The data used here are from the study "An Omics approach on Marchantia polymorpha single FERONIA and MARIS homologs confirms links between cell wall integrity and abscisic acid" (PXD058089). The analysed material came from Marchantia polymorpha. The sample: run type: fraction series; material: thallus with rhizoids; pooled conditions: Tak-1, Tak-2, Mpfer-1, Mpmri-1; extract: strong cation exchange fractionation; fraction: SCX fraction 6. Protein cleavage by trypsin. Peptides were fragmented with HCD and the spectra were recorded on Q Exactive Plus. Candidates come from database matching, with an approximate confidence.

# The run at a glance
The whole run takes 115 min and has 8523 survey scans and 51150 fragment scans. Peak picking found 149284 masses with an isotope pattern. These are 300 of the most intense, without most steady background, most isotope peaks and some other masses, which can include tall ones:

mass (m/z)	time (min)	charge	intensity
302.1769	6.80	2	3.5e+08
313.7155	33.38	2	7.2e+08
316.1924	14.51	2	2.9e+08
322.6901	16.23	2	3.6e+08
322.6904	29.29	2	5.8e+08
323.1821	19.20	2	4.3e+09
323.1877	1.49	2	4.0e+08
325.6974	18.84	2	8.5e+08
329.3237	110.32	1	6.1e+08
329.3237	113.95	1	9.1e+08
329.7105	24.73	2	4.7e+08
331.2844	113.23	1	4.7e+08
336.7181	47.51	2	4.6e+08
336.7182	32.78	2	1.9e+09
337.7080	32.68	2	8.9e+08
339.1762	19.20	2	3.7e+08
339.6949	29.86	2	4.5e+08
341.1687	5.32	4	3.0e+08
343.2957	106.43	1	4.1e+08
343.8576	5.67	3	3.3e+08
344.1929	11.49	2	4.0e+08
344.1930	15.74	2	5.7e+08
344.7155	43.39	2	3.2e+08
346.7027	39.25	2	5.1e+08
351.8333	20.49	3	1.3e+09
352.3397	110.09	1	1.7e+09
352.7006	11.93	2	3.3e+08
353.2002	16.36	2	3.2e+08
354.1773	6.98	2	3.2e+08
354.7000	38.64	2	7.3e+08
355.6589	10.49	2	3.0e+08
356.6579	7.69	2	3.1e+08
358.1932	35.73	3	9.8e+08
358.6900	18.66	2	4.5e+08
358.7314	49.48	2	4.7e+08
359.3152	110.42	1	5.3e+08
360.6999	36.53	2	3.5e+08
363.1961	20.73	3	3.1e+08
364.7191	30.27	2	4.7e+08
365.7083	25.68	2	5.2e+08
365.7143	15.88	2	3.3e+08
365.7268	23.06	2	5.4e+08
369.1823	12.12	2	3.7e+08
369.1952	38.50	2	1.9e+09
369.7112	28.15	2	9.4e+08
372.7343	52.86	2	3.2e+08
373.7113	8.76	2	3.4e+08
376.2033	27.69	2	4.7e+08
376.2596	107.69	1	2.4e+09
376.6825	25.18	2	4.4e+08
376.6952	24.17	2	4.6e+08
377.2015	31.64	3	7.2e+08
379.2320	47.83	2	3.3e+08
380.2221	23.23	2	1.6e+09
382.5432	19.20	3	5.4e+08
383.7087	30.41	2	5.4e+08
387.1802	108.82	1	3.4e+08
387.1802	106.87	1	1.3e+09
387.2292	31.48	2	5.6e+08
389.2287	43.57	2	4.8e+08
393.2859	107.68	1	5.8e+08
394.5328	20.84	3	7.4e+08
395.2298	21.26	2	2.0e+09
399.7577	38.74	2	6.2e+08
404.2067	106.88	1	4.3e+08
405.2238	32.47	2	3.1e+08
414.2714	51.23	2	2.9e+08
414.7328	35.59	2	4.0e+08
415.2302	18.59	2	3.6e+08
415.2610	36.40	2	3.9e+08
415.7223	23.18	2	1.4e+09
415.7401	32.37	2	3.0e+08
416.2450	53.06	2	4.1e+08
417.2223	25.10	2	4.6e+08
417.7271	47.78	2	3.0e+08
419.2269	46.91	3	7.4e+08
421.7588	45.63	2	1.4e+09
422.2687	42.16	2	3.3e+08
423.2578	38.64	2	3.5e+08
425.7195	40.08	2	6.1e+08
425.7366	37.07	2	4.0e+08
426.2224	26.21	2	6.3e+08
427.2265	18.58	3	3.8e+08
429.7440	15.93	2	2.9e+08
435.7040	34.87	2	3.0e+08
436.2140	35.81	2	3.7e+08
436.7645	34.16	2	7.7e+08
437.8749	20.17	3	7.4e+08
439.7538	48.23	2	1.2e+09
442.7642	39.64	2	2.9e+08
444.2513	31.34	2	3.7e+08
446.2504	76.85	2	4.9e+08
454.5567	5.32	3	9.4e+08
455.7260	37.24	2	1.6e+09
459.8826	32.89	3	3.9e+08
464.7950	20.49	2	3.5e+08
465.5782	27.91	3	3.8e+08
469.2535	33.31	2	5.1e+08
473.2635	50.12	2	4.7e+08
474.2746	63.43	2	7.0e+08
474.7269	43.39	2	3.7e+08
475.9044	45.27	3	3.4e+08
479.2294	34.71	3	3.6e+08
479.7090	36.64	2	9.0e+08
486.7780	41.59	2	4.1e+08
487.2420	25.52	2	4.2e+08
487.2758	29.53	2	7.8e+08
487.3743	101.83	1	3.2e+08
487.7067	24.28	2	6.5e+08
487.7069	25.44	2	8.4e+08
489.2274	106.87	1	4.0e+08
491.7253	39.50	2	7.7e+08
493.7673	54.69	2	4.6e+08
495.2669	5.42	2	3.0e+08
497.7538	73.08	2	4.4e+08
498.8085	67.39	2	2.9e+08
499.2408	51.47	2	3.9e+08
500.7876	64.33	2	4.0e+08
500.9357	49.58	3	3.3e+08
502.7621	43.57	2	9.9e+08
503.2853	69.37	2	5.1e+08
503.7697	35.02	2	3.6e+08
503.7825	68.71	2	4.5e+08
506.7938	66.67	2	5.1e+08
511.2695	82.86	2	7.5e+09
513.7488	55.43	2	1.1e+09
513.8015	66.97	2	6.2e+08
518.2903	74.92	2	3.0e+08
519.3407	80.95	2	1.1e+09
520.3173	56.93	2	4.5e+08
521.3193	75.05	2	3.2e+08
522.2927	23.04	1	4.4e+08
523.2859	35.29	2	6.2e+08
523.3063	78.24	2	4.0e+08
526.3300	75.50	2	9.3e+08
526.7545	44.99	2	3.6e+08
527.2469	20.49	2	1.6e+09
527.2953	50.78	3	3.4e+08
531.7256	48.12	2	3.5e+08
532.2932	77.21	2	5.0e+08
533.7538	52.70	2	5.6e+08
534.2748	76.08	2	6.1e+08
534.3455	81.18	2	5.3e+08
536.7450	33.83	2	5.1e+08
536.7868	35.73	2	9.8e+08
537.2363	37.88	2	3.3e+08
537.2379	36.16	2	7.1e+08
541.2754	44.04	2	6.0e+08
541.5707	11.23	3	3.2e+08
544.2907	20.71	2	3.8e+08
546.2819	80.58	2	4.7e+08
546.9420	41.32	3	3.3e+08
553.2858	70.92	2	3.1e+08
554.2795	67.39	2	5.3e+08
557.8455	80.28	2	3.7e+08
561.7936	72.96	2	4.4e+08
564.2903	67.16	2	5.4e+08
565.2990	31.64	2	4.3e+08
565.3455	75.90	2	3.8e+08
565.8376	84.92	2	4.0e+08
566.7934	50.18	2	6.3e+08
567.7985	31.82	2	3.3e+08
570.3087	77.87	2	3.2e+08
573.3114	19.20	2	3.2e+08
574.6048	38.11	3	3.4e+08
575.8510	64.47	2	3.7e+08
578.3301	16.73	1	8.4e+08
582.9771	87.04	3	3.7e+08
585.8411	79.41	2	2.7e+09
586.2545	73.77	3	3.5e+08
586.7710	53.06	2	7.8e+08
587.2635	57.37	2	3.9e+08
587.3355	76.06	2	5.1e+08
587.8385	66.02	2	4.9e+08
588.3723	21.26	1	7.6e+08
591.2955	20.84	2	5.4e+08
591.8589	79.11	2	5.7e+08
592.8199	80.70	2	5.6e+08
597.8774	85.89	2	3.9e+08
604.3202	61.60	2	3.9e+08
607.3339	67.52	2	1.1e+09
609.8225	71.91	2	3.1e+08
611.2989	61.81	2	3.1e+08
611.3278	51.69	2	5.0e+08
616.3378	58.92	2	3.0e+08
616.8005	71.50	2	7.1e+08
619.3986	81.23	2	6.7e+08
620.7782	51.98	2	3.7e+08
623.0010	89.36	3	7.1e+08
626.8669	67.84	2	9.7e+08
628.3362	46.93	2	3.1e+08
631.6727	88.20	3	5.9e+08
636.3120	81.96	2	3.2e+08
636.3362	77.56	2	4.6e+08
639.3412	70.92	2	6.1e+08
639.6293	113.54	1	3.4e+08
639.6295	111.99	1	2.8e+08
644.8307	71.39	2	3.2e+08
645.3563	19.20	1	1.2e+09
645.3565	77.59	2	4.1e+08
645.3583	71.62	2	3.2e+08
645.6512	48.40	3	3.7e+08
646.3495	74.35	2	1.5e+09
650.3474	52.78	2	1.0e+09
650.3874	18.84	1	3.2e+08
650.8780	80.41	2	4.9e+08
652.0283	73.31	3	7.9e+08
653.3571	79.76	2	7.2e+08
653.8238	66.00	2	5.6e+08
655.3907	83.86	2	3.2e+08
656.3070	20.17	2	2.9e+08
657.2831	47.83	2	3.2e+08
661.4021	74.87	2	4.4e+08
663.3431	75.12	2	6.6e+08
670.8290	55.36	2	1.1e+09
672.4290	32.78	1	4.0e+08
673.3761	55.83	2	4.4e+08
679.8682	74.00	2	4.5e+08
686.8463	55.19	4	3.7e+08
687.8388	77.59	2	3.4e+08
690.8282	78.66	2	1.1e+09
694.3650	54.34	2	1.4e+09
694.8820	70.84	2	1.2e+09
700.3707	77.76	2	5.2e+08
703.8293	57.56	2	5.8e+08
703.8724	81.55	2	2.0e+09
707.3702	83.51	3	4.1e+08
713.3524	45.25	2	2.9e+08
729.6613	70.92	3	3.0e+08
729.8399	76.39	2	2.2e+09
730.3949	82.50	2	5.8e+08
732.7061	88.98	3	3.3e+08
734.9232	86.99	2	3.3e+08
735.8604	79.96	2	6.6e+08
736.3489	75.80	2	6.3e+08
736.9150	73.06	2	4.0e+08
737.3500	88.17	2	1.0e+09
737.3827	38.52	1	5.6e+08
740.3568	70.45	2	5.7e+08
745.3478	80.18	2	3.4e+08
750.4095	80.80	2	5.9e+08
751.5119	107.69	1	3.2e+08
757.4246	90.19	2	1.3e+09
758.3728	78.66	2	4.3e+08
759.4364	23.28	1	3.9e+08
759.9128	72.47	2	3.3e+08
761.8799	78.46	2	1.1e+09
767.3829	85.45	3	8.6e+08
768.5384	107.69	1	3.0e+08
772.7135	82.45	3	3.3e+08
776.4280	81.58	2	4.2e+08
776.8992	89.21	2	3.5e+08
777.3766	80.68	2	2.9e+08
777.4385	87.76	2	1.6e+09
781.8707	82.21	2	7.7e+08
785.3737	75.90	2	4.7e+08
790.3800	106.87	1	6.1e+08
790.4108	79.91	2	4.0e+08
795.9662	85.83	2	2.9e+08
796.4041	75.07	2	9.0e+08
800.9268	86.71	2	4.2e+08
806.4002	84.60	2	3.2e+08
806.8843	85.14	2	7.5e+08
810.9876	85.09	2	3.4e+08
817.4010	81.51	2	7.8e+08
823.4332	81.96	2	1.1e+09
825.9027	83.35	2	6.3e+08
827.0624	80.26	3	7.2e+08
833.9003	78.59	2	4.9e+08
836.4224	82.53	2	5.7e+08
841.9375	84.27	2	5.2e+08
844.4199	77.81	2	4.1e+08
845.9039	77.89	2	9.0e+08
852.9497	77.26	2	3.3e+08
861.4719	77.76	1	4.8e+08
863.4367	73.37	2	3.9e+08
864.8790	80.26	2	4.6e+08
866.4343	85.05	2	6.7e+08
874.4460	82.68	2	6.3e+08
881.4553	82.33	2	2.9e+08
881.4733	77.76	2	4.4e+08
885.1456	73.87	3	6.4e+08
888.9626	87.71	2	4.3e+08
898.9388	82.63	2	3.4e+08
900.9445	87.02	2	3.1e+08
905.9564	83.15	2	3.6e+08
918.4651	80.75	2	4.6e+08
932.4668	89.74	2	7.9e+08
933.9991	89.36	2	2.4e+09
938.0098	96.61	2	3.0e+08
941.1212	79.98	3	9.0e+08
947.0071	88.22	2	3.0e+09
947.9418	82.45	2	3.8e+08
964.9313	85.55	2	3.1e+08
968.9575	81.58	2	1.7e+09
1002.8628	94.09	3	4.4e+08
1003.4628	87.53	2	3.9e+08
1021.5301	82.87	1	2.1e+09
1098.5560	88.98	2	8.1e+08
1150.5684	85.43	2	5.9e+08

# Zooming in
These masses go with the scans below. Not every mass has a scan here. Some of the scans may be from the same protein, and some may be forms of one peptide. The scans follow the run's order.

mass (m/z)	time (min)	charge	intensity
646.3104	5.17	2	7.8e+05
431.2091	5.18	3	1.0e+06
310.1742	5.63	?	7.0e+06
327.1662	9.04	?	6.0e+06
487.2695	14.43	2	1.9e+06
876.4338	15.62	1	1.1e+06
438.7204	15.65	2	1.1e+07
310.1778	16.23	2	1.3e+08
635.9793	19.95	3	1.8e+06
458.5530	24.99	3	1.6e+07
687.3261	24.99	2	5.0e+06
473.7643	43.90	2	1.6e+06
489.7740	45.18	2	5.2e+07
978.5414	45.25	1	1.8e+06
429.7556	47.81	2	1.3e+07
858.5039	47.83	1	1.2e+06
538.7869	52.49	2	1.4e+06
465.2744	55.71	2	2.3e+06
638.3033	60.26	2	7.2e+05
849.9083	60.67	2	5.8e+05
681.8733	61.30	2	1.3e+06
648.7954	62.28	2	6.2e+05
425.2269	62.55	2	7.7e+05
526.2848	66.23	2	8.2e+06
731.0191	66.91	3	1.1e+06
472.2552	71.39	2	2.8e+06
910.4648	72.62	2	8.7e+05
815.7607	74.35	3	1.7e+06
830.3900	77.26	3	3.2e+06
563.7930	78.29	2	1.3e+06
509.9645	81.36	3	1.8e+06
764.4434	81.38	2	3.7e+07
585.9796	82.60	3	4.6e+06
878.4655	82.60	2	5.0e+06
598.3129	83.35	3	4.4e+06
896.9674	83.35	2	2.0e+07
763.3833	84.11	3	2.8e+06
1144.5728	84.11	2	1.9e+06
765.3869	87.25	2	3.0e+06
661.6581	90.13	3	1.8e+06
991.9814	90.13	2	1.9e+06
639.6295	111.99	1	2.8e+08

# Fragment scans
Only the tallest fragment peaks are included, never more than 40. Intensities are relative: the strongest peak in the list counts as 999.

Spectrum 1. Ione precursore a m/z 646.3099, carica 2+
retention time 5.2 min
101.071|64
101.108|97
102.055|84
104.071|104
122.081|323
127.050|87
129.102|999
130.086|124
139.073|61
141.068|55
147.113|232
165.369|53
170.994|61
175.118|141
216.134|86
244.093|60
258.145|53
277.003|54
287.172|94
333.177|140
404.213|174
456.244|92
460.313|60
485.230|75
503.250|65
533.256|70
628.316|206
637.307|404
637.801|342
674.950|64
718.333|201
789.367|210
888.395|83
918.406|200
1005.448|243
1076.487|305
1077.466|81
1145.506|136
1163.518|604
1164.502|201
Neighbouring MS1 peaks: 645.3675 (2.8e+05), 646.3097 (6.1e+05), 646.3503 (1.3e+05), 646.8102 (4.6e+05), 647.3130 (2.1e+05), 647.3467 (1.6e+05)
Peak assignments:
- 101.071: immonium Q
- 101.108: a1
- 102.055: immonium E
- 129.102: y1-H2O
- 130.086: y1-NH3
- 147.113: y1
- 216.134: b2
- 258.145: y2-H2O
- 287.172: b3
- 333.177: y3
- 404.213: y4
- 485.230: b5-H2O
- 503.250: b5
- 533.256: y5
- 637.307: precursor-H2O(2+)
- 637.801: precursor-NH3(2+)
- 718.333: y7
- 789.367: y8
- 918.406: y9
- 1005.448: y10
- 1076.487: y11
- 1145.506: b12
- 1163.518: y12
Plausible peptides:
1) KSASEAGQEAGEK [99%]
Protein: Uncharacterized protein (Mp_5g09040, A0AAF6BGG7)

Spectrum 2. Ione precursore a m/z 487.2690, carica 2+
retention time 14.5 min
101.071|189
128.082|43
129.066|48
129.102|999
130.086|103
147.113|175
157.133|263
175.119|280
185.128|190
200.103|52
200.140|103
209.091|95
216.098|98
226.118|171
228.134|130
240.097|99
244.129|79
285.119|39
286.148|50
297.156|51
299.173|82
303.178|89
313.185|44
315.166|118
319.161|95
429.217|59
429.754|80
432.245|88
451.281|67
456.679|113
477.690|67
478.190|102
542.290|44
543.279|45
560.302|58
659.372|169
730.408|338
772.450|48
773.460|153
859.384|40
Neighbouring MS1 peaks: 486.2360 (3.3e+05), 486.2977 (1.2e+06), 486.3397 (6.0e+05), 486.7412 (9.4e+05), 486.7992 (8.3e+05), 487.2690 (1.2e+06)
Peak assignments:
- 101.071: immonium Q
- 129.102: y1-H2O
- 130.086: y1-NH3
- 147.113: y1
- 226.118: b2-H2O
- 244.129: b2
- 297.156: b3-H2O
- 299.173: int AVQ
- 315.166: b3
- 319.161: y3
- 429.754: y8(2+)
- 432.245: y4
- 542.290: b5
- 543.279: y5-NH3
- 560.302: y5
- 659.372: y6
- 730.408: y7
Plausible peptides:
1) DKAVQLGDK [99%]
Protein: Uncharacterized protein (Mp_5g09040, A0AAF6BGG7)

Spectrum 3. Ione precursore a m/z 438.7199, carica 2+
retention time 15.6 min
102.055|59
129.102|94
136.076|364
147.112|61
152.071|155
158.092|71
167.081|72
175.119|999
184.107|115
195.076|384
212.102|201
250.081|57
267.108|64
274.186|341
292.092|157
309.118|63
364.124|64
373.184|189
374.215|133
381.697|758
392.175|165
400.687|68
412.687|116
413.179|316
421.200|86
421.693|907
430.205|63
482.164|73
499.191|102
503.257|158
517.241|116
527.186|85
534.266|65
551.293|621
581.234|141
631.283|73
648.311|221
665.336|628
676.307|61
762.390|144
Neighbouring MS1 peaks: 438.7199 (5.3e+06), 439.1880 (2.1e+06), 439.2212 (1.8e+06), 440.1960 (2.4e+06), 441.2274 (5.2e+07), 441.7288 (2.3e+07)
Peak assignments:
- 136.076: immonium Y
- 158.092: y1-NH3
- 175.119: y1
- 184.107: a2
- 195.076: b2-NH3
- 212.102: b2
- 274.186: y2
- 309.118: b3-NH3
- 373.184: y6-NH3(2+)
- 381.697: y6(2+)
- 430.205: precursor-NH3(2+)
- 534.266: y4-NH3
- 551.293: y4
- 648.311: y5-NH3
- 665.336: y5
- 762.390: y6
Plausible peptides:
1) NPNNYVR [99%]
Protein: Cysteine synthase 1 (AXG93_531s1150, A0A176VQG0)

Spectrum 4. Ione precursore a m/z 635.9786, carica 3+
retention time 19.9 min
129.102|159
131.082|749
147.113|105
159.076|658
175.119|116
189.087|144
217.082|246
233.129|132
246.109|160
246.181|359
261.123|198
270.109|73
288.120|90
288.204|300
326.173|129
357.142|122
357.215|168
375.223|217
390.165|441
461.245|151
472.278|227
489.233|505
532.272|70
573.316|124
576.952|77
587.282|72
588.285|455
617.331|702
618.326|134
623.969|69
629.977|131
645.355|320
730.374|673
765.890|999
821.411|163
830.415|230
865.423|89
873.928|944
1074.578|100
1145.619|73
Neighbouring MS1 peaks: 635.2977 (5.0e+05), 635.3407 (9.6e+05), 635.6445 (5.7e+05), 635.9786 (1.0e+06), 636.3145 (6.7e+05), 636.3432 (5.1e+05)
Peak assignments:
- 129.102: y1-H2O
- 131.082: a2
- 147.113: y1
- 159.076: b2
- 189.087: int SE-CO
- 217.082: int SE
- 246.109: b3
- 270.109: int ASE-H2O
- 288.120: int ASE
- 357.142: b4-H2O
- 573.316: y11(2+)
- 730.374: y14(2+)
- 765.890: y15(2+)
- 821.411: y16-H2O(2+)
- 830.415: y16(2+)
- 865.423: y17-NH3(2+)
- 873.928: y17(2+)
- 1074.578: y10
- 1145.619: y11
Plausible peptides:
1) SASEAGQEAGEKAEVGKEK via the M+1 peak [90%]
Protein: Uncharacterized protein (Mp_5g09040, A0AAF6BGG7)

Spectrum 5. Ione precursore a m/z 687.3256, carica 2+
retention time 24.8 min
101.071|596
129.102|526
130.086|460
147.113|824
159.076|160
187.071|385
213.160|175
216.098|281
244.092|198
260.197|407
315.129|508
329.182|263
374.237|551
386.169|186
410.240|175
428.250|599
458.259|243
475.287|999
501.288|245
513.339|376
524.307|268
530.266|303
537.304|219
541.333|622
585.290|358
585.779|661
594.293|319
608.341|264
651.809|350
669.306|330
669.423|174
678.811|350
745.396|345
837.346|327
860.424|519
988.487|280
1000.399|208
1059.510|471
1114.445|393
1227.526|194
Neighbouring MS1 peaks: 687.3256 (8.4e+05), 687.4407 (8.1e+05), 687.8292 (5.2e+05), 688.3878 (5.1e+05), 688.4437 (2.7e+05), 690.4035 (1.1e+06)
Peak assignments:
- 101.071: immonium Q
- 129.102: y1-H2O
- 130.086: y1-NH3
- 147.113: y1
- 159.076: a2
- 187.071: b2
- 216.098: int DQ-CO
- 244.092: int DQ
- 260.197: y2
- 315.129: b3
- 374.237: y3
- 386.169: b4
- 530.266: y9(2+)
- 537.304: y4
- 585.290: y10-H2O(2+)
- 585.779: y10-NH3(2+)
- 594.293: y10(2+)
- 608.341: y5
- 651.809: y11(2+)
- 678.811: precursor-NH3(2+)
- 745.396: y6
- 837.346: b8
- 860.424: y7
- 988.487: y8
- 1000.399: b9
- 1059.510: y9
- 1114.445: b10
- 1227.526: b11
Plausible peptides:
1) ADQAQDHAYNLK [99%]
Protein: Uncharacterized protein (Mp_5g09040, A0AAF6BGG7)

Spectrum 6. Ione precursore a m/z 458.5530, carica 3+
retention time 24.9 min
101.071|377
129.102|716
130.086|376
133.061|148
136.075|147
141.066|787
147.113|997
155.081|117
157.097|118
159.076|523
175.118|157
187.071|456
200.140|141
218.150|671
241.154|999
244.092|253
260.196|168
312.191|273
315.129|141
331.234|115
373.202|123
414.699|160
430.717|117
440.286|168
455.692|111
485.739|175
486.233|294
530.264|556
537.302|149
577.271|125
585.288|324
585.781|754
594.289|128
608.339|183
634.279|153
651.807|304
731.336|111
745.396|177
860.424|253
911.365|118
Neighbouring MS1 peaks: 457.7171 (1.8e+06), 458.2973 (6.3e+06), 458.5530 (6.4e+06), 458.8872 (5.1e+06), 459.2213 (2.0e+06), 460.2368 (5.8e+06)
The same neutral mass as scan 5, in a different charge state and at about the same time. Shared peaks include scan 5's y2, y4, y5, y6, y7, y9(2+), y10(2+) and y11(2+).
Peak assignments:
- 101.071: immonium Q
- 129.102: y1-H2O
- 130.086: y1-NH3
- 136.075: immonium Y
- 147.113: y1
- 159.076: a2
- 187.071: b2
- 244.092: int DQ
- 260.196: y2
- 315.129: b3
- 373.202: y6(2+)
- 430.717: y7(2+)
- 485.739: y8-H2O(2+)
- 486.233: y8-NH3(2+)
- 530.264: y9(2+)
- 537.302: y4
- 585.288: y10-H2O(2+)
- 585.781: y10-NH3(2+)
- 594.289: y10(2+)
- 608.339: y5
- 651.807: y11(2+)
- 745.396: y6
- 860.424: y7
Plausible peptides:
1) ADQAQDHAYNLK [99%]
Protein: Uncharacterized protein (Mp_5g09040, A0AAF6BGG7)

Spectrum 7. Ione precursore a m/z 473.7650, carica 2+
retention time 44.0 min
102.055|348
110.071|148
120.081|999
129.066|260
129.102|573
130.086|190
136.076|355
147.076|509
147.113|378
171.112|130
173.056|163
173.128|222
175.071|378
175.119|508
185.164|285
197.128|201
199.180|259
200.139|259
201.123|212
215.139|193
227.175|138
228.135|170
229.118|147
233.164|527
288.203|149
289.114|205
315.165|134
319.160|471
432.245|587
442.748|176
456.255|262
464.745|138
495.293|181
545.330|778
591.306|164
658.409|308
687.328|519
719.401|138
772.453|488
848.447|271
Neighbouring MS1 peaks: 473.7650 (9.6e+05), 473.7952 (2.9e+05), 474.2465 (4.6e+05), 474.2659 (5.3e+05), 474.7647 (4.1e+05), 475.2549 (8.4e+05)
Peak assignments:
- 129.102: y1-H2O
- 130.086: y1-NH3
- 147.076: a2
- 147.113: y1
- 175.071: b2
- 289.114: b3
- 315.165: int SNI
- 319.160: y3
- 432.245: y4
- 545.330: y5
- 658.409: y6
- 772.453: y7
Plausible peptides:
1) SSNILLGDK [99%]
Protein: Protein kinase domain-containing protein (AXG93_2865s1050, A0A176W6P8)

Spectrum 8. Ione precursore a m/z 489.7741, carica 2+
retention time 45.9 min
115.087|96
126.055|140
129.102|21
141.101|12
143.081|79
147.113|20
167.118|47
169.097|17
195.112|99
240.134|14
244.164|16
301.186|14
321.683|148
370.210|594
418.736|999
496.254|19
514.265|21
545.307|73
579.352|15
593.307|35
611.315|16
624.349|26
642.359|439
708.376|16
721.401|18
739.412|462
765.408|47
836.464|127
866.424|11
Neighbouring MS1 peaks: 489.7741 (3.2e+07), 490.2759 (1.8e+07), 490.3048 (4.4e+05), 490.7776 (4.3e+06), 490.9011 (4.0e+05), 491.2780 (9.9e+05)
Peak assignments:
- 115.087: a2
- 129.102: y1-H2O
- 141.101: int AP-CO
- 143.081: b2
- 147.113: y1
- 167.118: int PP-CO
- 169.097: int AP
- 195.112: int PP
- 240.134: b3
- 244.164: y2
- 301.186: y3
- 321.683: y6(2+)
- 370.210: y7(2+)
- 418.736: y8(2+)
- 496.254: int PPPFG
- 545.307: y5
- 593.307: int PPPPFG
- 642.359: y6
- 739.412: y7
- 836.464: y8
Plausible peptides:
1) AAPPPPFGPK [99%]
Protein: Uncharacterized protein (AXG93_2899s1030, A0A176VDL0)

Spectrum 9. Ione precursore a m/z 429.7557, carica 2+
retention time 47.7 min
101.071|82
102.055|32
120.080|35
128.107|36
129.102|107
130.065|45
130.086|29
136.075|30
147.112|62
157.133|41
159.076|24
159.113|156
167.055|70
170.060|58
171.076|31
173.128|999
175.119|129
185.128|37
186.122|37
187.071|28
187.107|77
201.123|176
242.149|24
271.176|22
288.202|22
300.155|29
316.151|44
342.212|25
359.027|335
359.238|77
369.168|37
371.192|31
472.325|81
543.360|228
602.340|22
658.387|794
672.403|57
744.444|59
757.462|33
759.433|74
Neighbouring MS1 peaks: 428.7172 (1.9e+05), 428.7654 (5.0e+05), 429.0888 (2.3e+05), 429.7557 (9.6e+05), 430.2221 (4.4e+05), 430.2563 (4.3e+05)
Peak assignments:
- 157.133: int AI-CO
- 159.076: int DA-CO
- 173.128: a2
- 175.119: y1
- 185.128: int AI
- 187.071: int DA
- 201.123: b2
- 271.176: y2-NH3
- 288.202: y2
- 300.155: int DAI
- 316.151: b3
- 342.212: y3-NH3
- 359.238: y3
- 371.192: int DAIA
- 472.325: y4
- 543.360: y5
- 658.387: y6
- 757.462: y7
Plausible peptides:
1) TVDAIALR [99%]
Protein: Uncharacterized protein (AXG93_1913s1460, A0A176WJK4)

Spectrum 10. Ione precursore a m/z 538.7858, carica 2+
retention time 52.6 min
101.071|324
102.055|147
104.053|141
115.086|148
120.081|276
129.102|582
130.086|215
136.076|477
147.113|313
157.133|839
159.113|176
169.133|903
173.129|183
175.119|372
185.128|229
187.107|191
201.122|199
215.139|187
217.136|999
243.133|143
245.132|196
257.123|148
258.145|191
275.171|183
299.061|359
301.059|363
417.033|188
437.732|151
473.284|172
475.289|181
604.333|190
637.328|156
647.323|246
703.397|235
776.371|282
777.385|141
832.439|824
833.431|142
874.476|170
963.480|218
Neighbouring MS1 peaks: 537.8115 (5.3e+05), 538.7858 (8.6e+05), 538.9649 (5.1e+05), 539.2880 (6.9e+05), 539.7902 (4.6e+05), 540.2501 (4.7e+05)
Peak assignments:
- 101.071: immonium Q
- 102.055: immonium E
- 104.053: immonium M
- 129.102: y1-H2O
- 130.086: y1-NH3
- 147.113: y1
- 217.136: a2
- 245.132: b2
- 258.145: y2-NH3
- 275.171: y2
- 475.289: y4
- 604.333: y5
- 703.397: y6
- 832.439: y7
- 963.480: y8
Plausible peptides:
1) LMEVESLQK [99%]
Protein: Uncharacterized protein (AXG93_1913s1460, A0A176WJK4)

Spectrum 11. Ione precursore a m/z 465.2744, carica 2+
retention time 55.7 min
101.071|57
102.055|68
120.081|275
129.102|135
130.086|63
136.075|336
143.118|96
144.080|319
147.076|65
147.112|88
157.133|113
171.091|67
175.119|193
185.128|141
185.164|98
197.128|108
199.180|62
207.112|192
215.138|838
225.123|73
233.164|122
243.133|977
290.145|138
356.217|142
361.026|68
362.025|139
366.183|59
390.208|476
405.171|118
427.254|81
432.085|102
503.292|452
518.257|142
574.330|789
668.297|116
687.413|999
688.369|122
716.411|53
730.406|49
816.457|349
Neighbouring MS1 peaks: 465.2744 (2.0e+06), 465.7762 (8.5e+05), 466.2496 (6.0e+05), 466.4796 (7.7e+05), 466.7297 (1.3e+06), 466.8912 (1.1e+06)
Peak assignments:
- 102.055: immonium E
- 157.133: int IA-CO
- 175.119: y1
- 185.128: int IA
- 215.138: a2
- 225.123: b2-H2O
- 243.133: b2
- 356.217: b3
- 390.208: y4
- 427.254: b4
- 503.292: y5
- 574.330: y6
- 687.413: y7
- 816.457: y8
Plausible peptides:
1) IEIAIGSAR [99%]
Protein: Protein kinase domain-containing protein (AXG93_2865s1050, A0A176W6P8)

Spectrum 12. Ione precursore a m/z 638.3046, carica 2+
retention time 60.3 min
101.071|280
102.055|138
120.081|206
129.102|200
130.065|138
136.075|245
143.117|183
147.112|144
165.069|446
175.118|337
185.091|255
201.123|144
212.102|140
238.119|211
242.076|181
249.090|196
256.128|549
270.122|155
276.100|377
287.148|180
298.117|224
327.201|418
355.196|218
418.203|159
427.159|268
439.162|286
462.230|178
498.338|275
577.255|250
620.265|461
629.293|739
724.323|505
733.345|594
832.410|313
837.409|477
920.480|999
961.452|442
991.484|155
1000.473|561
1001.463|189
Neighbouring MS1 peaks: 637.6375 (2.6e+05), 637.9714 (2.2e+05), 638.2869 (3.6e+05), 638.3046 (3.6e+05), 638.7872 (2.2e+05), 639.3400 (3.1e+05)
Peak assignments:
- 101.071: a1
- 102.055: immonium E
- 175.118: y1
- 287.148: a2
- 298.117: b2-NH3
- 418.203: y3
- 427.159: b3-NH3
- 620.265: y5
- 629.293: precursor-H2O(2+)
- 733.345: y6
- 832.410: y7
- 961.452: y8
Plausible peptides:
1) QWEVLSDNER [99%]
Protein: Uncharacterized protein (AXG93_2318s1180, A0A176VQ02)
Apparently also in the isolation window: M(ox)QYLFDETGR/2 at m/z 638.29, with b2 276.100, b3 439.162, y4 462.230, y5 577.255, y6 724.323, y7 837.409, y8 1000.473

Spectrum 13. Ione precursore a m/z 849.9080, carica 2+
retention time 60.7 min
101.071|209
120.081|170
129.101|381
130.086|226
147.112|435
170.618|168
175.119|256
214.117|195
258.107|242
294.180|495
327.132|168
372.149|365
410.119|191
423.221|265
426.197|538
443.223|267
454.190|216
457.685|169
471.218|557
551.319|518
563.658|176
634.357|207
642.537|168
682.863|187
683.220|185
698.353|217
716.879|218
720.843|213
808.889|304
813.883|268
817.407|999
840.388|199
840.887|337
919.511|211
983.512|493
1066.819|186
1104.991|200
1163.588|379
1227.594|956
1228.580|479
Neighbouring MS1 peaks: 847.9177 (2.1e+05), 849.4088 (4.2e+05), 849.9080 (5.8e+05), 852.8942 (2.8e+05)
Peak assignments: no assignments
Plausible peptides: unidentified

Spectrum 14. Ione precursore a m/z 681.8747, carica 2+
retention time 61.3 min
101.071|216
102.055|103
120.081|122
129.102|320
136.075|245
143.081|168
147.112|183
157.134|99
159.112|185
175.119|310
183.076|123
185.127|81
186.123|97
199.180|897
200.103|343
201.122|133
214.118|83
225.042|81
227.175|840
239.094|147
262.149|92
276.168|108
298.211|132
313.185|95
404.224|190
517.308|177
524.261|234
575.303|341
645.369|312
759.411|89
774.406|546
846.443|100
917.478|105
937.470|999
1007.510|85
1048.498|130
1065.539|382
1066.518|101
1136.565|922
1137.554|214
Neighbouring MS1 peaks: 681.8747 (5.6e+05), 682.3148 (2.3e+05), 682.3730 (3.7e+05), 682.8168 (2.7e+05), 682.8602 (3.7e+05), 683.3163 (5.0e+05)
Peak assignments:
- 101.071: immonium Q
- 102.055: immonium E
- 136.075: immonium Y
- 157.134: int LA-CO
- 175.119: y1
- 185.127: int LA
- 199.180: a2
- 200.103: int AQ
- 227.175: b2
- 276.168: y2
- 298.211: b3
- 313.185: int LAQ
- 404.224: y3
- 517.308: y4
- 524.261: y8-H2O(2+)
- 645.369: y5
- 774.406: y6
- 846.443: b7
- 937.470: y7
- 1048.498: y8-NH3
- 1065.539: y8
- 1136.565: y9
Plausible peptides:
1) LLAQYEQLQTR [99%]
Protein: Uncharacterized protein (AXG93_1913s1460, A0A176WJK4)

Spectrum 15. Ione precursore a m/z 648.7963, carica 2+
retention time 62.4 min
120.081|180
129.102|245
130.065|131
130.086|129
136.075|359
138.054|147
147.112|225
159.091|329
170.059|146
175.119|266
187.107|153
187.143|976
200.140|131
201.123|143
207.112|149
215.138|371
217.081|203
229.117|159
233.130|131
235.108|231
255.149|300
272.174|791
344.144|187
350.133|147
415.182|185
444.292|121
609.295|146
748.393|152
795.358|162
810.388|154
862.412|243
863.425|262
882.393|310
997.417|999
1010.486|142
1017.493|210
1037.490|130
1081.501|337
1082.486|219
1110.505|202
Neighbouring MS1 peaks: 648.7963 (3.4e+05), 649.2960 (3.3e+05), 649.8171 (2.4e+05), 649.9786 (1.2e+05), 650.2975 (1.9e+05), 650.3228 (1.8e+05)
Peak assignments:
- 120.081: immonium F
- 159.091: immonium W
- 175.119: y1
- 272.174: a2
- 609.295: y5
- 795.358: y7
- 882.393: y8
- 997.417: y9
- 1110.505: y10
Plausible peptides:
1) WIDSGESFAER [99%]
Protein: Uncharacterized protein (AXG93_2318s1180, A0A176VQ02)

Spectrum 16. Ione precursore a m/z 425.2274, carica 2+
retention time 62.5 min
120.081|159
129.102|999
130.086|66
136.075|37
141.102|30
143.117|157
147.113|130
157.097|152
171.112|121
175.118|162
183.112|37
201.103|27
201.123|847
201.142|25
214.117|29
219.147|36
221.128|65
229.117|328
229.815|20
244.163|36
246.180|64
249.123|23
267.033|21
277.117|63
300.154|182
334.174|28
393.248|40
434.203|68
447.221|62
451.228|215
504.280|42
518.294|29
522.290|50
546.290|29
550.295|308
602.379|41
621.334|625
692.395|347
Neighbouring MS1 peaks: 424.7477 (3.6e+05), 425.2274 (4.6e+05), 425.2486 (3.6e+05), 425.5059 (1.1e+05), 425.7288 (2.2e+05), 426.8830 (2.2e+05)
Peak assignments:
- 120.081: immonium F
- 143.117: int AV-CO
- 171.112: int AV
- 175.118: y1
- 201.123: a2
- 229.117: b2
- 249.123: int FE-CO
- 277.117: int FE
- 300.154: b3
- 434.203: y3-NH3
- 447.221: int AVFE
- 451.228: y3
- 518.294: a5
- 546.290: b5
- 550.295: y4
- 621.334: y5
Plausible peptides:
1) DLAVFER [99%]
Protein: SAC3/GANP/THP3 conserved domain-containing protein (AXG93_131s1390, A0A176W063)

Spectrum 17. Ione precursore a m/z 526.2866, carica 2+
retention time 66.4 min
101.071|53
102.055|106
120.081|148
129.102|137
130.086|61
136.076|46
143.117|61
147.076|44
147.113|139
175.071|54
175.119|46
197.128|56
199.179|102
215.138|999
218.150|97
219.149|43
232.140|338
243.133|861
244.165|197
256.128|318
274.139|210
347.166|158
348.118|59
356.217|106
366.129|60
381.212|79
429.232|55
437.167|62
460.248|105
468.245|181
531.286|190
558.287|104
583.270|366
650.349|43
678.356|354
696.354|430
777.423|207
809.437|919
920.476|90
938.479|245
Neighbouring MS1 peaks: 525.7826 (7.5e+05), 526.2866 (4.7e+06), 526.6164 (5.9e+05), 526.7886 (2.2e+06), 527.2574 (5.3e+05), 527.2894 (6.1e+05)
Peak assignments:
- 102.055: immonium E
- 129.102: y1-H2O
- 130.086: y1-NH3
- 136.076: immonium Y
- 147.113: y1
- 215.138: a2
- 218.150: y2
- 243.133: b2
- 348.118: int DSY-H2O
- 356.217: b3
- 366.129: int DSY
- 381.212: y3
- 429.232: int LIDS
- 437.167: int DSYA
- 468.245: y4
- 583.270: y5
- 696.354: y6
- 809.437: y7
- 920.476: y8-H2O
- 938.479: y8
Plausible peptides:
1) LELIDSYAK [99%]
Protein: Uncharacterized protein (AXG93_1913s1460, A0A176WJK4)

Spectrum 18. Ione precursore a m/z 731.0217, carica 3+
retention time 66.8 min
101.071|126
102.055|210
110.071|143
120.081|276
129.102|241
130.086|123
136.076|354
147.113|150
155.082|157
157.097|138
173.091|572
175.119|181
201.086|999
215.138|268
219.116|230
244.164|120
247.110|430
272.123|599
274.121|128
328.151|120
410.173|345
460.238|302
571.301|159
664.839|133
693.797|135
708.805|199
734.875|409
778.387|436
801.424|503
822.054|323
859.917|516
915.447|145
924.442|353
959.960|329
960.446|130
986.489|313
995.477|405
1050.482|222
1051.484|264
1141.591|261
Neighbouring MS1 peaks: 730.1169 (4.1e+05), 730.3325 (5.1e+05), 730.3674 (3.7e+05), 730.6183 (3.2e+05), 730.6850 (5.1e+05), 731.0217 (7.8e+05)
Peak assignments:
- 102.055: immonium E
- 136.076: immonium Y
- 173.091: a2
- 175.119: y1
- 201.086: b2
- 272.123: b3
- 328.151: int PET
- 571.301: y10(2+)
- 734.875: y13(2+)
- 778.387: y14(2+)
- 801.424: y7
- 859.917: y15(2+)
- 915.447: y16-H2O(2+)
- 924.442: y16(2+)
- 959.960: y17(2+)
- 995.477: y18(2+)
- 1051.484: y19-NH3(2+)
- 1141.591: y10
Plausible peptides:
1) AEAAEYSPETPKDPLSPMTR via the M+1 peak [90%]
Protein: SAC3/GANP/THP3 conserved domain-containing protein (AXG93_131s1390, A0A176W063)

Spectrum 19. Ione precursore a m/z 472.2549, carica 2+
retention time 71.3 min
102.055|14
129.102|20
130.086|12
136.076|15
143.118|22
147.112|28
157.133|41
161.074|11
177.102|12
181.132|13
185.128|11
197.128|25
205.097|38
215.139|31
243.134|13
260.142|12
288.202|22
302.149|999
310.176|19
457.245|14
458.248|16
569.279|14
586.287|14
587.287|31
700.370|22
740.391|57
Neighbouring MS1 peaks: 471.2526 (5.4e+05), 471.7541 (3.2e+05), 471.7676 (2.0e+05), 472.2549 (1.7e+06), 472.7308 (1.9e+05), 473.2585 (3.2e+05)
Peak assignments: no assignments
Plausible peptides: no confident match

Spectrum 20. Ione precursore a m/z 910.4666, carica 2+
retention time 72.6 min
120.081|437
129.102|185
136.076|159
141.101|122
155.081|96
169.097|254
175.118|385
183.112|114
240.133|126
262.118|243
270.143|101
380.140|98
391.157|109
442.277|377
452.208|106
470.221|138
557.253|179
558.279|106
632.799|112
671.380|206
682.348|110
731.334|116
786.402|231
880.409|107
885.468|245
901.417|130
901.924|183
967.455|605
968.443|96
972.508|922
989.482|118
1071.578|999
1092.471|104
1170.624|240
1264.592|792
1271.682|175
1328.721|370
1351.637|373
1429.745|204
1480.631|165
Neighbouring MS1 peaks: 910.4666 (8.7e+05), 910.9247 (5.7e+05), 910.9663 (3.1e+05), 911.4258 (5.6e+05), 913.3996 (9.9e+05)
Peak assignments:
- 120.081: immonium F
- 155.081: int PG
- 175.118: y1
- 262.118: b2
- 391.157: b3
- 442.277: y4
- 671.380: y6
- 731.334: b7-H2O
- 786.402: y7
- 885.468: y8
- 972.508: y9
- 1071.578: y10
- 1170.624: y11
- 1271.682: y12
- 1328.721: y13
- 1429.745: y14
Plausible peptides:
1) FNETGTVVSVDQTPGLR [99%]
Protein: Uncharacterized protein (AXG93_2899s1030, A0A176VDL0)

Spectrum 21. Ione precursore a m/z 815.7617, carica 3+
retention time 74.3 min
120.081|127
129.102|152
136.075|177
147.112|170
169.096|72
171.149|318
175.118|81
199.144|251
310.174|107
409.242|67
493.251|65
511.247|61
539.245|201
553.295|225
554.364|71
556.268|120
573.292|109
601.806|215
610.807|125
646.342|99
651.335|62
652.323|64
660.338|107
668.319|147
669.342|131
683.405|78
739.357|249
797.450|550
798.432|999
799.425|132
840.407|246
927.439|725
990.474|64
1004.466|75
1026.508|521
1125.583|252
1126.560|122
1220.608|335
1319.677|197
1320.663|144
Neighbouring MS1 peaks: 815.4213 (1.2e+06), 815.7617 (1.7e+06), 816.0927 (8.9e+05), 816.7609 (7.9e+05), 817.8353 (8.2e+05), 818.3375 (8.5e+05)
Peak assignments:
- 129.102: y1-H2O
- 136.075: immonium Y
- 147.112: y1
- 171.149: a2
- 199.144: b2
- 310.174: y2
- 409.242: y3
- 553.295: y5
- 554.364: b5
- 573.292: b10-H2O(2+)
- 601.806: b11-H2O(2+)
- 610.807: b11(2+)
- 651.335: b12-H2O(2+)
- 660.338: b12(2+)
- 668.319: y6
- 683.405: b6
- 739.357: y7
- 840.407: y8
- 927.439: y9
- 1026.508: y10
- 1125.583: y11
- 1220.608: b11
- 1319.677: b12
Plausible peptides:
1) VVNKIEYTDTGVVVSTADGSVYK via the M+1 peak [99%]
Protein: Amine oxidase domain-containing protein (AXG93_4079s1280, A0A176VTH0)

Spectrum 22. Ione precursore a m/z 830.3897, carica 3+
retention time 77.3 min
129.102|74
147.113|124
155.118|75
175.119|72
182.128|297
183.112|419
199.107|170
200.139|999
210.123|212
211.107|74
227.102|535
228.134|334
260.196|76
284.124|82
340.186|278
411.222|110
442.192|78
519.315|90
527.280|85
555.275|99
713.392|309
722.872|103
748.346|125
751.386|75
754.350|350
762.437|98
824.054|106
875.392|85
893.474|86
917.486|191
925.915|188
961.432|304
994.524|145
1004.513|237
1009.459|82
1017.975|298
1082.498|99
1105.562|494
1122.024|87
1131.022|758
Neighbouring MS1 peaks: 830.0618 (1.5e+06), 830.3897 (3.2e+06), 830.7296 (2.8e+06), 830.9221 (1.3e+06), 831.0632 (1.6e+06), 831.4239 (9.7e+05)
Peak assignments:
- 129.102: y1-H2O
- 147.113: y1
- 199.107: int PE-CO
- 200.139: a2
- 210.123: b2-H2O
- 211.107: b2-NH3
- 227.102: int PE
- 228.134: b2
- 260.196: y2
- 340.186: int PEL
- 411.222: int PELA
- 519.315: y5
- 754.350: y21(3+)
- 762.437: y8
- 824.054: precursor-H2O(3+)
- 875.392: y16(2+)
- 893.474: y9
- 925.915: y17(2+)
- 961.432: y18(2+)
- 994.524: y10
- 1009.459: y19-NH3(2+)
- 1017.975: y19(2+)
- 1082.498: y20(2+)
- 1122.024: y21-H2O(2+)
- 1131.022: y21(2+)
Plausible peptides:
1) QVPELATDDMEQHTMSGVSTAIK via the M+1 peak [85%]
2) Q(deam)VPELATDDMEQHTMSGVSTAIK [5%]
Either deamidation, or the instrument picked a heavier isotope.
Protein: Protein kinase domain-containing protein (AXG93_2865s1050, A0A176W6P8)

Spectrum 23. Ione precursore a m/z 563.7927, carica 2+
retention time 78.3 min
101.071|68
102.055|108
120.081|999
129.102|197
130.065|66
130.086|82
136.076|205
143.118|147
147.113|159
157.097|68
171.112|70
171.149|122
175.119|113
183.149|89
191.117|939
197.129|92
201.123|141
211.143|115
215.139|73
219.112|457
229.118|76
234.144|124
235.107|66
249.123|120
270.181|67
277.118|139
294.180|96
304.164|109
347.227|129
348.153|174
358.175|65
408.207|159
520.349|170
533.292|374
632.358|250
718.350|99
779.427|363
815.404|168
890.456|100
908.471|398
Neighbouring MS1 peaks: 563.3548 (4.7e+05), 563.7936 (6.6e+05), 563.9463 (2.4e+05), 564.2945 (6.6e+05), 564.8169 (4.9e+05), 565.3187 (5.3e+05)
Peak assignments:
- 102.055: immonium E
- 120.081: immonium F
- 129.102: y1-H2O
- 130.086: y1-NH3
- 147.113: y1
- 157.097: int VG
- 191.117: a2
- 201.123: int LS
- 219.112: b2
- 234.144: y2
- 249.123: int FE-CO
- 277.118: int FE
- 304.164: int FVG
- 347.227: y3
- 348.153: b3
- 533.292: y5
- 632.358: y6
- 779.427: y7
- 890.456: y8-H2O
- 908.471: y8
Plausible peptides:
1) AFEFVGELSK [99%]
Protein: Amine oxidase domain-containing protein (AXG93_4079s1280, A0A176VTH0)

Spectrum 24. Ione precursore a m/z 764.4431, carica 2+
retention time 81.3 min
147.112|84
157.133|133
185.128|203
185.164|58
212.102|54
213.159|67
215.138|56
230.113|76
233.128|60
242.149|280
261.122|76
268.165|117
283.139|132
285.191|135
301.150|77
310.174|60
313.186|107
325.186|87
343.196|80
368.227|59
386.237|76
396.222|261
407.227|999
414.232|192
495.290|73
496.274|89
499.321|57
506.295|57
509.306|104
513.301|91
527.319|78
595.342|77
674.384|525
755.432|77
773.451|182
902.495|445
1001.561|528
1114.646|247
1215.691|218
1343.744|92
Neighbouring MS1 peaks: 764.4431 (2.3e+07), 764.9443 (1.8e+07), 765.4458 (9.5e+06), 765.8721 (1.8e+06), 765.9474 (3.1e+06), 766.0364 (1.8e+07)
Peak assignments:
- 147.112: y1
- 157.133: a2
- 185.128: b2
- 185.164: int LV-CO
- 212.102: int GAT-H2O
- 213.159: int LV
- 215.138: int TL
- 230.113: int GAT
- 233.128: int PY-CO
- 242.149: b3
- 261.122: int PY
- 268.165: int VPA
- 285.191: a4
- 301.150: int AGAT
- 310.174: y2
- 313.186: b4
- 343.196: int GATL
- 386.237: a5
- 396.222: b5-H2O
- 407.227: y3
- 414.232: b5
- 499.321: a6
- 506.295: y4
- 509.306: b6-H2O
- 527.319: b6
- 674.384: y6
- 755.432: b8
- 773.451: y7
- 902.495: y8
- 1001.561: y9
- 1114.646: y10
- 1215.691: y11
- 1343.744: y13
Plausible peptides:
1) IAGATLVEVPAVPYK [99%]
Protein: Cysteine synthase 1 (AXG93_531s1150, A0A176VQG0)

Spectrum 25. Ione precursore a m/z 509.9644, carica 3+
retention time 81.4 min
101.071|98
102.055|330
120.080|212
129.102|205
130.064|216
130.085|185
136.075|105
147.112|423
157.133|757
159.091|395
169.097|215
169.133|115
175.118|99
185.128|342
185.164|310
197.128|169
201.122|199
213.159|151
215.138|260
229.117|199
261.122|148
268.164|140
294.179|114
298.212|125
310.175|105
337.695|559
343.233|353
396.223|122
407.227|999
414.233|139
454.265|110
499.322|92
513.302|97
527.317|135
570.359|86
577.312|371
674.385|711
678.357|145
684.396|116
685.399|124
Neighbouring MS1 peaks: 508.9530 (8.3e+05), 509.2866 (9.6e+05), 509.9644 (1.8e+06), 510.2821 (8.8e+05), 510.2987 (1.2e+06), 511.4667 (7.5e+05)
The same neutral mass as scan 24, in a different charge state and at about the same time. The peaks in common include that scan's b2, b5, b6, y1, y2, y3 and y6.
Peak assignments:
- 102.055: immonium E
- 129.102: y1-H2O
- 130.085: y1-NH3
- 136.075: immonium Y
- 147.112: y1
- 157.133: a2
- 169.097: int PA
- 169.133: int VP-CO
- 185.128: b2
- 185.164: int LV-CO
- 197.128: int VP
- 201.122: int VE-CO
- 213.159: int LV
- 215.138: int TL
- 229.117: int VE
- 261.122: int PY
- 268.164: int VPA
- 310.175: y2
- 337.695: y6(2+)
- 396.223: b5-H2O
- 407.227: y3
- 414.233: b5
- 499.322: a6
- 527.317: b6
- 674.385: y6
Plausible peptides:
1) IAGATLVEVPAVPYK [99%]
Protein: Cysteine synthase 1 (AXG93_531s1150, A0A176VQG0)

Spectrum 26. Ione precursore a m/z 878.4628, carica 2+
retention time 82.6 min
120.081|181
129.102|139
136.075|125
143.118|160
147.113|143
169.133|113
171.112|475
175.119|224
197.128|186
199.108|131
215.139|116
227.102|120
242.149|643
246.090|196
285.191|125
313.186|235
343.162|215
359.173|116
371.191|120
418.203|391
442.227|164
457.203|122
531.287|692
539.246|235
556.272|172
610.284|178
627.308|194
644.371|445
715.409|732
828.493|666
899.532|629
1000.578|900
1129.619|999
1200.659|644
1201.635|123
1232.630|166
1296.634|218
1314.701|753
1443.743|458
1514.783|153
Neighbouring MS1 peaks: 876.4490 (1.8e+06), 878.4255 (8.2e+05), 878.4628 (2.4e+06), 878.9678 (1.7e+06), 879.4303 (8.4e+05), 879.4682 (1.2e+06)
Peak assignments:
- 143.118: a2
- 171.112: b2
- 175.119: y1
- 242.149: b3
- 285.191: a4
- 313.186: b4
- 343.162: int AAAE
- 418.203: y3
- 442.227: b5
- 531.287: y4
- 539.246: b6-NH3
- 556.272: b6
- 610.284: b7-NH3
- 627.308: b7
- 644.371: y5
- 715.409: y6
- 828.493: y7
- 899.532: y8
- 1000.578: y9
- 1129.619: y10
- 1200.659: y11
- 1314.701: y12
- 1443.743: y13
- 1514.783: y14
Plausible peptides:
1) VAAAENAETALAIINER [99%]
Protein: Uncharacterized protein (AXG93_1913s1460, A0A176WJK4)

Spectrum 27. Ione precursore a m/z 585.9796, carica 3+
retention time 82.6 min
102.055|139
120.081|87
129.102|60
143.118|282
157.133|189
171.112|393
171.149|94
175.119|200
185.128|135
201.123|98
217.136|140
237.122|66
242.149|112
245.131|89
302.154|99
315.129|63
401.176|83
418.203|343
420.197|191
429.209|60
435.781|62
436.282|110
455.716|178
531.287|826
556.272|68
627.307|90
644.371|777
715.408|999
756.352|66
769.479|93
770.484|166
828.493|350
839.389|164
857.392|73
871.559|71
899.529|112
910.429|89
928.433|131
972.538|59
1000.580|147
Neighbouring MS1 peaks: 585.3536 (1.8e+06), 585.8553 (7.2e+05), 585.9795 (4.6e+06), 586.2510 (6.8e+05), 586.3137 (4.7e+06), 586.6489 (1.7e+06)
Same neutral mass as scan 26, in a different charge state and at about the same time. Recurring here: that scan's y1, y3, y4, y5, y6, y7, y8 and y9.
Peak assignments:
- 102.055: immonium E
- 143.118: a2
- 157.133: int AL-CO
- 171.112: b2
- 175.119: y1
- 185.128: int AL
- 242.149: b3
- 315.129: int AEN
- 401.176: y3-NH3
- 418.203: y3
- 531.287: y4
- 556.272: b6
- 627.307: b7
- 644.371: y5
- 715.408: y6
- 756.352: b8
- 828.493: y7
- 839.389: b9-H2O
- 857.392: b9
- 899.529: y8
- 910.429: b10-H2O
- 928.433: b10
- 1000.580: y9
Plausible peptides:
1) VAAAENAETALAIINER [99%]
Protein: Uncharacterized protein (AXG93_1913s1460, A0A176WJK4)

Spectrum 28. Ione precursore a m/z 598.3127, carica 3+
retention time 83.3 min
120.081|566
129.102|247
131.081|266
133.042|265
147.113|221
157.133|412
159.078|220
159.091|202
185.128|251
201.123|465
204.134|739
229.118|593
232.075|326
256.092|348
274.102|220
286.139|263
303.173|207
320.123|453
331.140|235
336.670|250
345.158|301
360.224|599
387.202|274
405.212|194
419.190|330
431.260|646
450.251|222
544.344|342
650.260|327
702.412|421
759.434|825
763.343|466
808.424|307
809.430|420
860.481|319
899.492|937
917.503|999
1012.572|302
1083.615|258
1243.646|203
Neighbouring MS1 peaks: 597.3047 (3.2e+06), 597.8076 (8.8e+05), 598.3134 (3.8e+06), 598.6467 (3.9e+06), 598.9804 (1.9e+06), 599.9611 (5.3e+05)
Peak assignments:
- 120.081: immonium F
- 129.102: y1-H2O
- 131.081: int GT-CO
- 133.042: immonium C(cam)
- 147.113: y1
- 157.133: int AI-CO
- 159.078: int GT
- 185.128: int AI
- 201.123: a2
- 204.134: y2
- 229.118: b2
- 232.075: int C(cam)A
- 286.139: b3
- 320.123: int DGF
- 331.140: int VC(cam)A
- 345.158: int C(cam)AI
- 360.224: y4
- 419.190: int DGFV
- 431.260: y5
- 450.251: y11-H2O(2+)
- 544.344: y6
- 702.412: y8
- 759.434: y9
- 763.343: b7
- 860.481: y10
- 899.492: y11-H2O
- 917.503: y11
- 1012.572: y12-H2O
- 1083.615: y13-H2O
- 1243.646: y14-H2O
Plausible peptides:
1) IDGFVC(cam)AIGTGGTLAGVGK [99%]
Protein: Cysteine synthase 1 (AXG93_531s1150, A0A176VQG0)

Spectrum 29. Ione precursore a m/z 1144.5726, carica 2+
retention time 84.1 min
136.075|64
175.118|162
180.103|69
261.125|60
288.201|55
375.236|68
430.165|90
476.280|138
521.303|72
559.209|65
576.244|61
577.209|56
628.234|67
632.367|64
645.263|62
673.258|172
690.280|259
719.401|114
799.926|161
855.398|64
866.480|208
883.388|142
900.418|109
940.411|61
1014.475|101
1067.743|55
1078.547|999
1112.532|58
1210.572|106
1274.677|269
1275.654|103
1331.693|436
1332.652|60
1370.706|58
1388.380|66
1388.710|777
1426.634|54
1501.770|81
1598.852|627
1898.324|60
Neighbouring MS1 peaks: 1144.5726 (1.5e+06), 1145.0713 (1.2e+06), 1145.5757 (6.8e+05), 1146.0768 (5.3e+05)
Peak assignments:
- 175.118: y1
- 261.125: b2
- 288.201: y2
- 375.236: y3
- 430.165: int SNNN
- 476.280: y4
- 521.303: int PIGGPV
- 559.209: b5-NH3
- 576.244: b5
- 632.367: y6
- 673.258: b6-NH3
- 690.280: b6
- 719.401: y7
- 799.926: y16(2+)
- 866.480: y8
- 883.388: b8-NH3
- 900.418: b8
- 940.411: b9-NH3
- 1014.475: b10
- 1078.547: y10
- 1210.572: b12
- 1274.677: y12
- 1331.693: y13
- 1370.706: y14-H2O
- 1388.710: y14
- 1501.770: y15
- 1598.852: y16
Plausible peptides:
1) IM(ox)SNNNPIGGPVPDFSGVTSIR [99%]
Protein: Protein kinase domain-containing protein (AXG93_2865s1050, A0A176W6P8)

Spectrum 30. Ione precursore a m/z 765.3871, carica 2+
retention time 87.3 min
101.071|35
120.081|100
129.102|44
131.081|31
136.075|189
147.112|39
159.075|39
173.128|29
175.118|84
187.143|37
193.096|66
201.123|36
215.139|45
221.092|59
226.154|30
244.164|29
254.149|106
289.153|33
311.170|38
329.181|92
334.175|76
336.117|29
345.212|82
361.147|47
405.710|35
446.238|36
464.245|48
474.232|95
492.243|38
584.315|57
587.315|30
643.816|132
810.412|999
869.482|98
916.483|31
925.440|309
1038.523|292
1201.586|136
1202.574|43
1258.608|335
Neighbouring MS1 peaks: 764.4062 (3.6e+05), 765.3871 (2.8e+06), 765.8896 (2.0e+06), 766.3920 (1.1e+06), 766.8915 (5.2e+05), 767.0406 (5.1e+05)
Peak assignments:
- 120.081: immonium F
- 131.081: a2
- 136.075: immonium Y
- 159.075: b2
- 175.118: y1
- 187.143: int TI-CO
- 193.096: int GY-CO
- 215.139: int TI
- 221.092: int GY
- 244.164: a3
- 254.149: b3-H2O
- 311.170: b4-H2O
- 329.181: b4
- 334.175: int IGY
- 405.710: y6(2+)
- 474.232: b5-H2O
- 492.243: b5
- 584.315: y4
- 587.315: b6-H2O
- 810.412: y6
- 925.440: y7
- 1038.523: y8
- 1201.586: y9
- 1258.608: y10
Plausible peptides:
1) GTIGYLDPEYFVR [99%]
Protein: Protein kinase domain-containing protein (AXG93_2865s1050, A0A176W6P8)

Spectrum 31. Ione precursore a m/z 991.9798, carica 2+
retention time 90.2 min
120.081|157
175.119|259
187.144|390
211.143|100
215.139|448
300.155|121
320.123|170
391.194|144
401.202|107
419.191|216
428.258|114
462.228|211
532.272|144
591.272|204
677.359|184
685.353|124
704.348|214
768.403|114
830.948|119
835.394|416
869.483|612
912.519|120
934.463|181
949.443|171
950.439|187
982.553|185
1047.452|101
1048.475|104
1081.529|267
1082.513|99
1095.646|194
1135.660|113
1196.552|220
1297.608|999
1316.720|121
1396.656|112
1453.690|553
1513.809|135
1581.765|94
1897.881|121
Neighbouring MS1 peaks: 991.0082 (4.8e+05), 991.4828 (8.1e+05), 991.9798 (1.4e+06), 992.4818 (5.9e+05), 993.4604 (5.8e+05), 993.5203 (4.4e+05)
Peak assignments:
- 120.081: immonium F
- 175.119: y1
- 187.144: a2
- 215.139: b2
- 300.155: int LAD
- 391.194: y3
- 401.202: b4
- 462.228: y4
- 532.272: y9-H2O(2+)
- 591.272: y5
- 685.353: b7
- 704.348: y6
- 835.394: y7
- 934.463: y8
- 1048.475: b10
- 1081.529: y9
- 1196.552: y10
- 1297.608: y11
- 1396.656: y12
- 1453.690: y13
- 1581.765: y14
Plausible peptides:
1) TLADQGVTDFVMLEATDR via the M+1 peak [99%]
Protein: Amine oxidase domain-containing protein (AXG93_4079s1280, A0A176VTH0)

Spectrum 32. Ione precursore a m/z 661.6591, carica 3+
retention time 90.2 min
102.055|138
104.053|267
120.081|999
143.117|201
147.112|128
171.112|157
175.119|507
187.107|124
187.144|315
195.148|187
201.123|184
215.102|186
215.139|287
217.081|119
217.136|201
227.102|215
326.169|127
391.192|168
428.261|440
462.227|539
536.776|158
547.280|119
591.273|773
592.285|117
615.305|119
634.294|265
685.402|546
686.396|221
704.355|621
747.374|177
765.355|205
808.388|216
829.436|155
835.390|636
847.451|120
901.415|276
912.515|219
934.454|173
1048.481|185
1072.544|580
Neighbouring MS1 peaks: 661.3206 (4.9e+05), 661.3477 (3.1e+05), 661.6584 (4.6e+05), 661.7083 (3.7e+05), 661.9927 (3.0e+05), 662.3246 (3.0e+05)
Peak assignments:
- 102.055: immonium E
- 104.053: immonium M
- 120.081: immonium F
- 175.119: y1
- 187.144: a2
- 201.123: int VT
- 215.139: b2
- 217.081: int TD
- 391.192: y3
- 462.227: y4
- 591.273: y5
- 704.355: y6
- 835.390: y7
- 901.415: b9
- 934.454: y8
- 1048.481: b10
Plausible peptides:
1) TLADQGVTDFVMLEATDR via the M+1 peak [99%]
Protein: Amine oxidase domain-containing protein (AXG93_4079s1280, A0A176VTH0)

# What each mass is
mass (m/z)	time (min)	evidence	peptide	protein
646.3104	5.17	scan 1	KSASEAGQEAGEK	Uncharacterized protein (A0AAF6BGG7)
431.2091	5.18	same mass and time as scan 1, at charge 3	KSASEAGQEAGEK	Uncharacterized protein (A0AAF6BGG7)
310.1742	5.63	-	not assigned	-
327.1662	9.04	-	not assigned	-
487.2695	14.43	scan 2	DKAVQLGDK	Uncharacterized protein (A0AAF6BGG7)
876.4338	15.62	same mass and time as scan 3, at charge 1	NPNNYVR	Cysteine synthase 1 (A0A176VQG0)
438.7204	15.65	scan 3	NPNNYVR	Cysteine synthase 1 (A0A176VQG0)
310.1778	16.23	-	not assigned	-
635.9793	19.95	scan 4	SASEAGQEAGEKAEVGKEK via the M+1 peak	Uncharacterized protein (A0AAF6BGG7)
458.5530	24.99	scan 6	ADQAQDHAYNLK	Uncharacterized protein (A0AAF6BGG7)
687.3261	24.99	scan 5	ADQAQDHAYNLK	Uncharacterized protein (A0AAF6BGG7)
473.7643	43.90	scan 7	SSNILLGDK	Protein kinase domain-containing protein (A0A176W6P8)
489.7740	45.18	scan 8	AAPPPPFGPK	Uncharacterized protein (A0A176VDL0)
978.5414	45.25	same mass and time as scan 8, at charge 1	AAPPPPFGPK	Uncharacterized protein (A0A176VDL0)
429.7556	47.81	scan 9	TVDAIALR	Uncharacterized protein (A0A176WJK4)
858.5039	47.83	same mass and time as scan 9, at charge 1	TVDAIALR	Uncharacterized protein (A0A176WJK4)
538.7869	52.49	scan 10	LMEVESLQK	Uncharacterized protein (A0A176WJK4)
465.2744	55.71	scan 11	IEIAIGSAR	Protein kinase domain-containing protein (A0A176W6P8)
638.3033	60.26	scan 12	QWEVLSDNER	Uncharacterized protein (A0A176VQ02)
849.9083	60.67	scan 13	not assigned	-
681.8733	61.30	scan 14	LLAQYEQLQTR	Uncharacterized protein (A0A176WJK4)
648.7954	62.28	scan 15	WIDSGESFAER	Uncharacterized protein (A0A176VQ02)
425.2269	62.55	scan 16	DLAVFER	SAC3/GANP/THP3 conserved domain-containing protein (A0A176W063)
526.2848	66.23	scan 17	LELIDSYAK	Uncharacterized protein (A0A176WJK4)
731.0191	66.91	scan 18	AEAAEYSPETPKDPLSPMTR via the M+1 peak	SAC3/GANP/THP3 conserved domain-containing protein (A0A176W063)
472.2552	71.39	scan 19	not assigned	-
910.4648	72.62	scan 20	FNETGTVVSVDQTPGLR	Uncharacterized protein (A0A176VDL0)
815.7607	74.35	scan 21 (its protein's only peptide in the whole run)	VVNKIEYTDTGVVVSTADGSVYK via the M+1 peak	Amine oxidase domain-containing protein (A0A176VTH0) (rests on one peptide)
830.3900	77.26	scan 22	QVPELATDDMEQHTMSGVSTAIK via the M+1 peak	Protein kinase domain-containing protein (A0A176W6P8)
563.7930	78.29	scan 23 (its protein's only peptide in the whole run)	AFEFVGELSK	Amine oxidase domain-containing protein (A0A176VTH0) (rests on one peptide)
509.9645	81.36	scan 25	IAGATLVEVPAVPYK	Cysteine synthase 1 (A0A176VQG0)
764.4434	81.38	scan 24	IAGATLVEVPAVPYK	Cysteine synthase 1 (A0A176VQG0)
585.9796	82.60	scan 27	VAAAENAETALAIINER	Uncharacterized protein (A0A176WJK4)
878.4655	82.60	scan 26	VAAAENAETALAIINER	Uncharacterized protein (A0A176WJK4)
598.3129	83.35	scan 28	IDGFVC(cam)AIGTGGTLAGVGK	Cysteine synthase 1 (A0A176VQG0)
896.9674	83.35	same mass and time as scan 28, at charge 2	IDGFVC(cam)AIGTGGTLAGVGK	Cysteine synthase 1 (A0A176VQG0)
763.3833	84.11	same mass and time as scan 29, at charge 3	IM(ox)SNNNPIGGPVPDFSGVTSIR	Protein kinase domain-containing protein (A0A176W6P8)
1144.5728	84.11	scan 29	IM(ox)SNNNPIGGPVPDFSGVTSIR	Protein kinase domain-containing protein (A0A176W6P8)
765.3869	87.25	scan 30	GTIGYLDPEYFVR	Protein kinase domain-containing protein (A0A176W6P8)
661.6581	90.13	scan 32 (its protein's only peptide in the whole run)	TLADQGVTDFVMLEATDR via the M+1 peak	Amine oxidase domain-containing protein (A0A176VTH0) (rests on one peptide)
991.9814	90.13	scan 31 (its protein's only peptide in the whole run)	TLADQGVTDFVMLEATDR via the M+1 peak	Amine oxidase domain-containing protein (A0A176VTH0) (rests on one peptide)
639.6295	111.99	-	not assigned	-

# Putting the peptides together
- Scans 1, 2, 4, 5 and 6: 4 peptides of Uncharacterized protein (Mp_5g09040, A0AAF6BGG7). These scans cover residues 28-39, 124-132 and 142-161 of its 186 residues.
- Scans 3, 24, 25 and 28: 3 peptides of Cysteine synthase 1 (AXG93_531s1150, A0A176VQG0). These scans cover residues 206-227 and 275-293 of its 458 residues.
- Scans 7, 11, 22, 29 and 30: 5 peptides of Protein kinase domain-containing protein (AXG93_2865s1050, A0A176W6P8). These scans cover residues 160-181, 690-698, 718-726 and 739-774 of its 940 residues.
- Scans 8 and 20: 2 peptides of Uncharacterized protein (AXG93_2899s1030, A0A176VDL0). These scans cover residues 64-73 and 88-104 of its 132 residues.
- Scans 9, 10, 14, 17, 26 and 27: 5 peptides of Uncharacterized protein (AXG93_1913s1460, A0A176WJK4). These scans cover residues 182-198, 528-535, 538-548, 603-611 and 661-669 of its 693 residues.
- Scans 12 and 15: 2 peptides of Uncharacterized protein (AXG93_2318s1180, A0A176VQ02). These scans cover residues 90-99 and 188-198 of its 367 residues.
- Scans 16 and 18: 2 peptides of SAC3/GANP/THP3 conserved domain-containing protein (AXG93_131s1390, A0A176W063). These scans cover residues 433-452 and 785-791 of its 1166 residues.
- Scans 21, 23, 31 and 32: 3 peptides of Amine oxidase domain-containing protein (AXG93_4079s1280, A0A176VTH0). These scans cover residues 47-64, 143-152 and 255-277 of its 527 residues.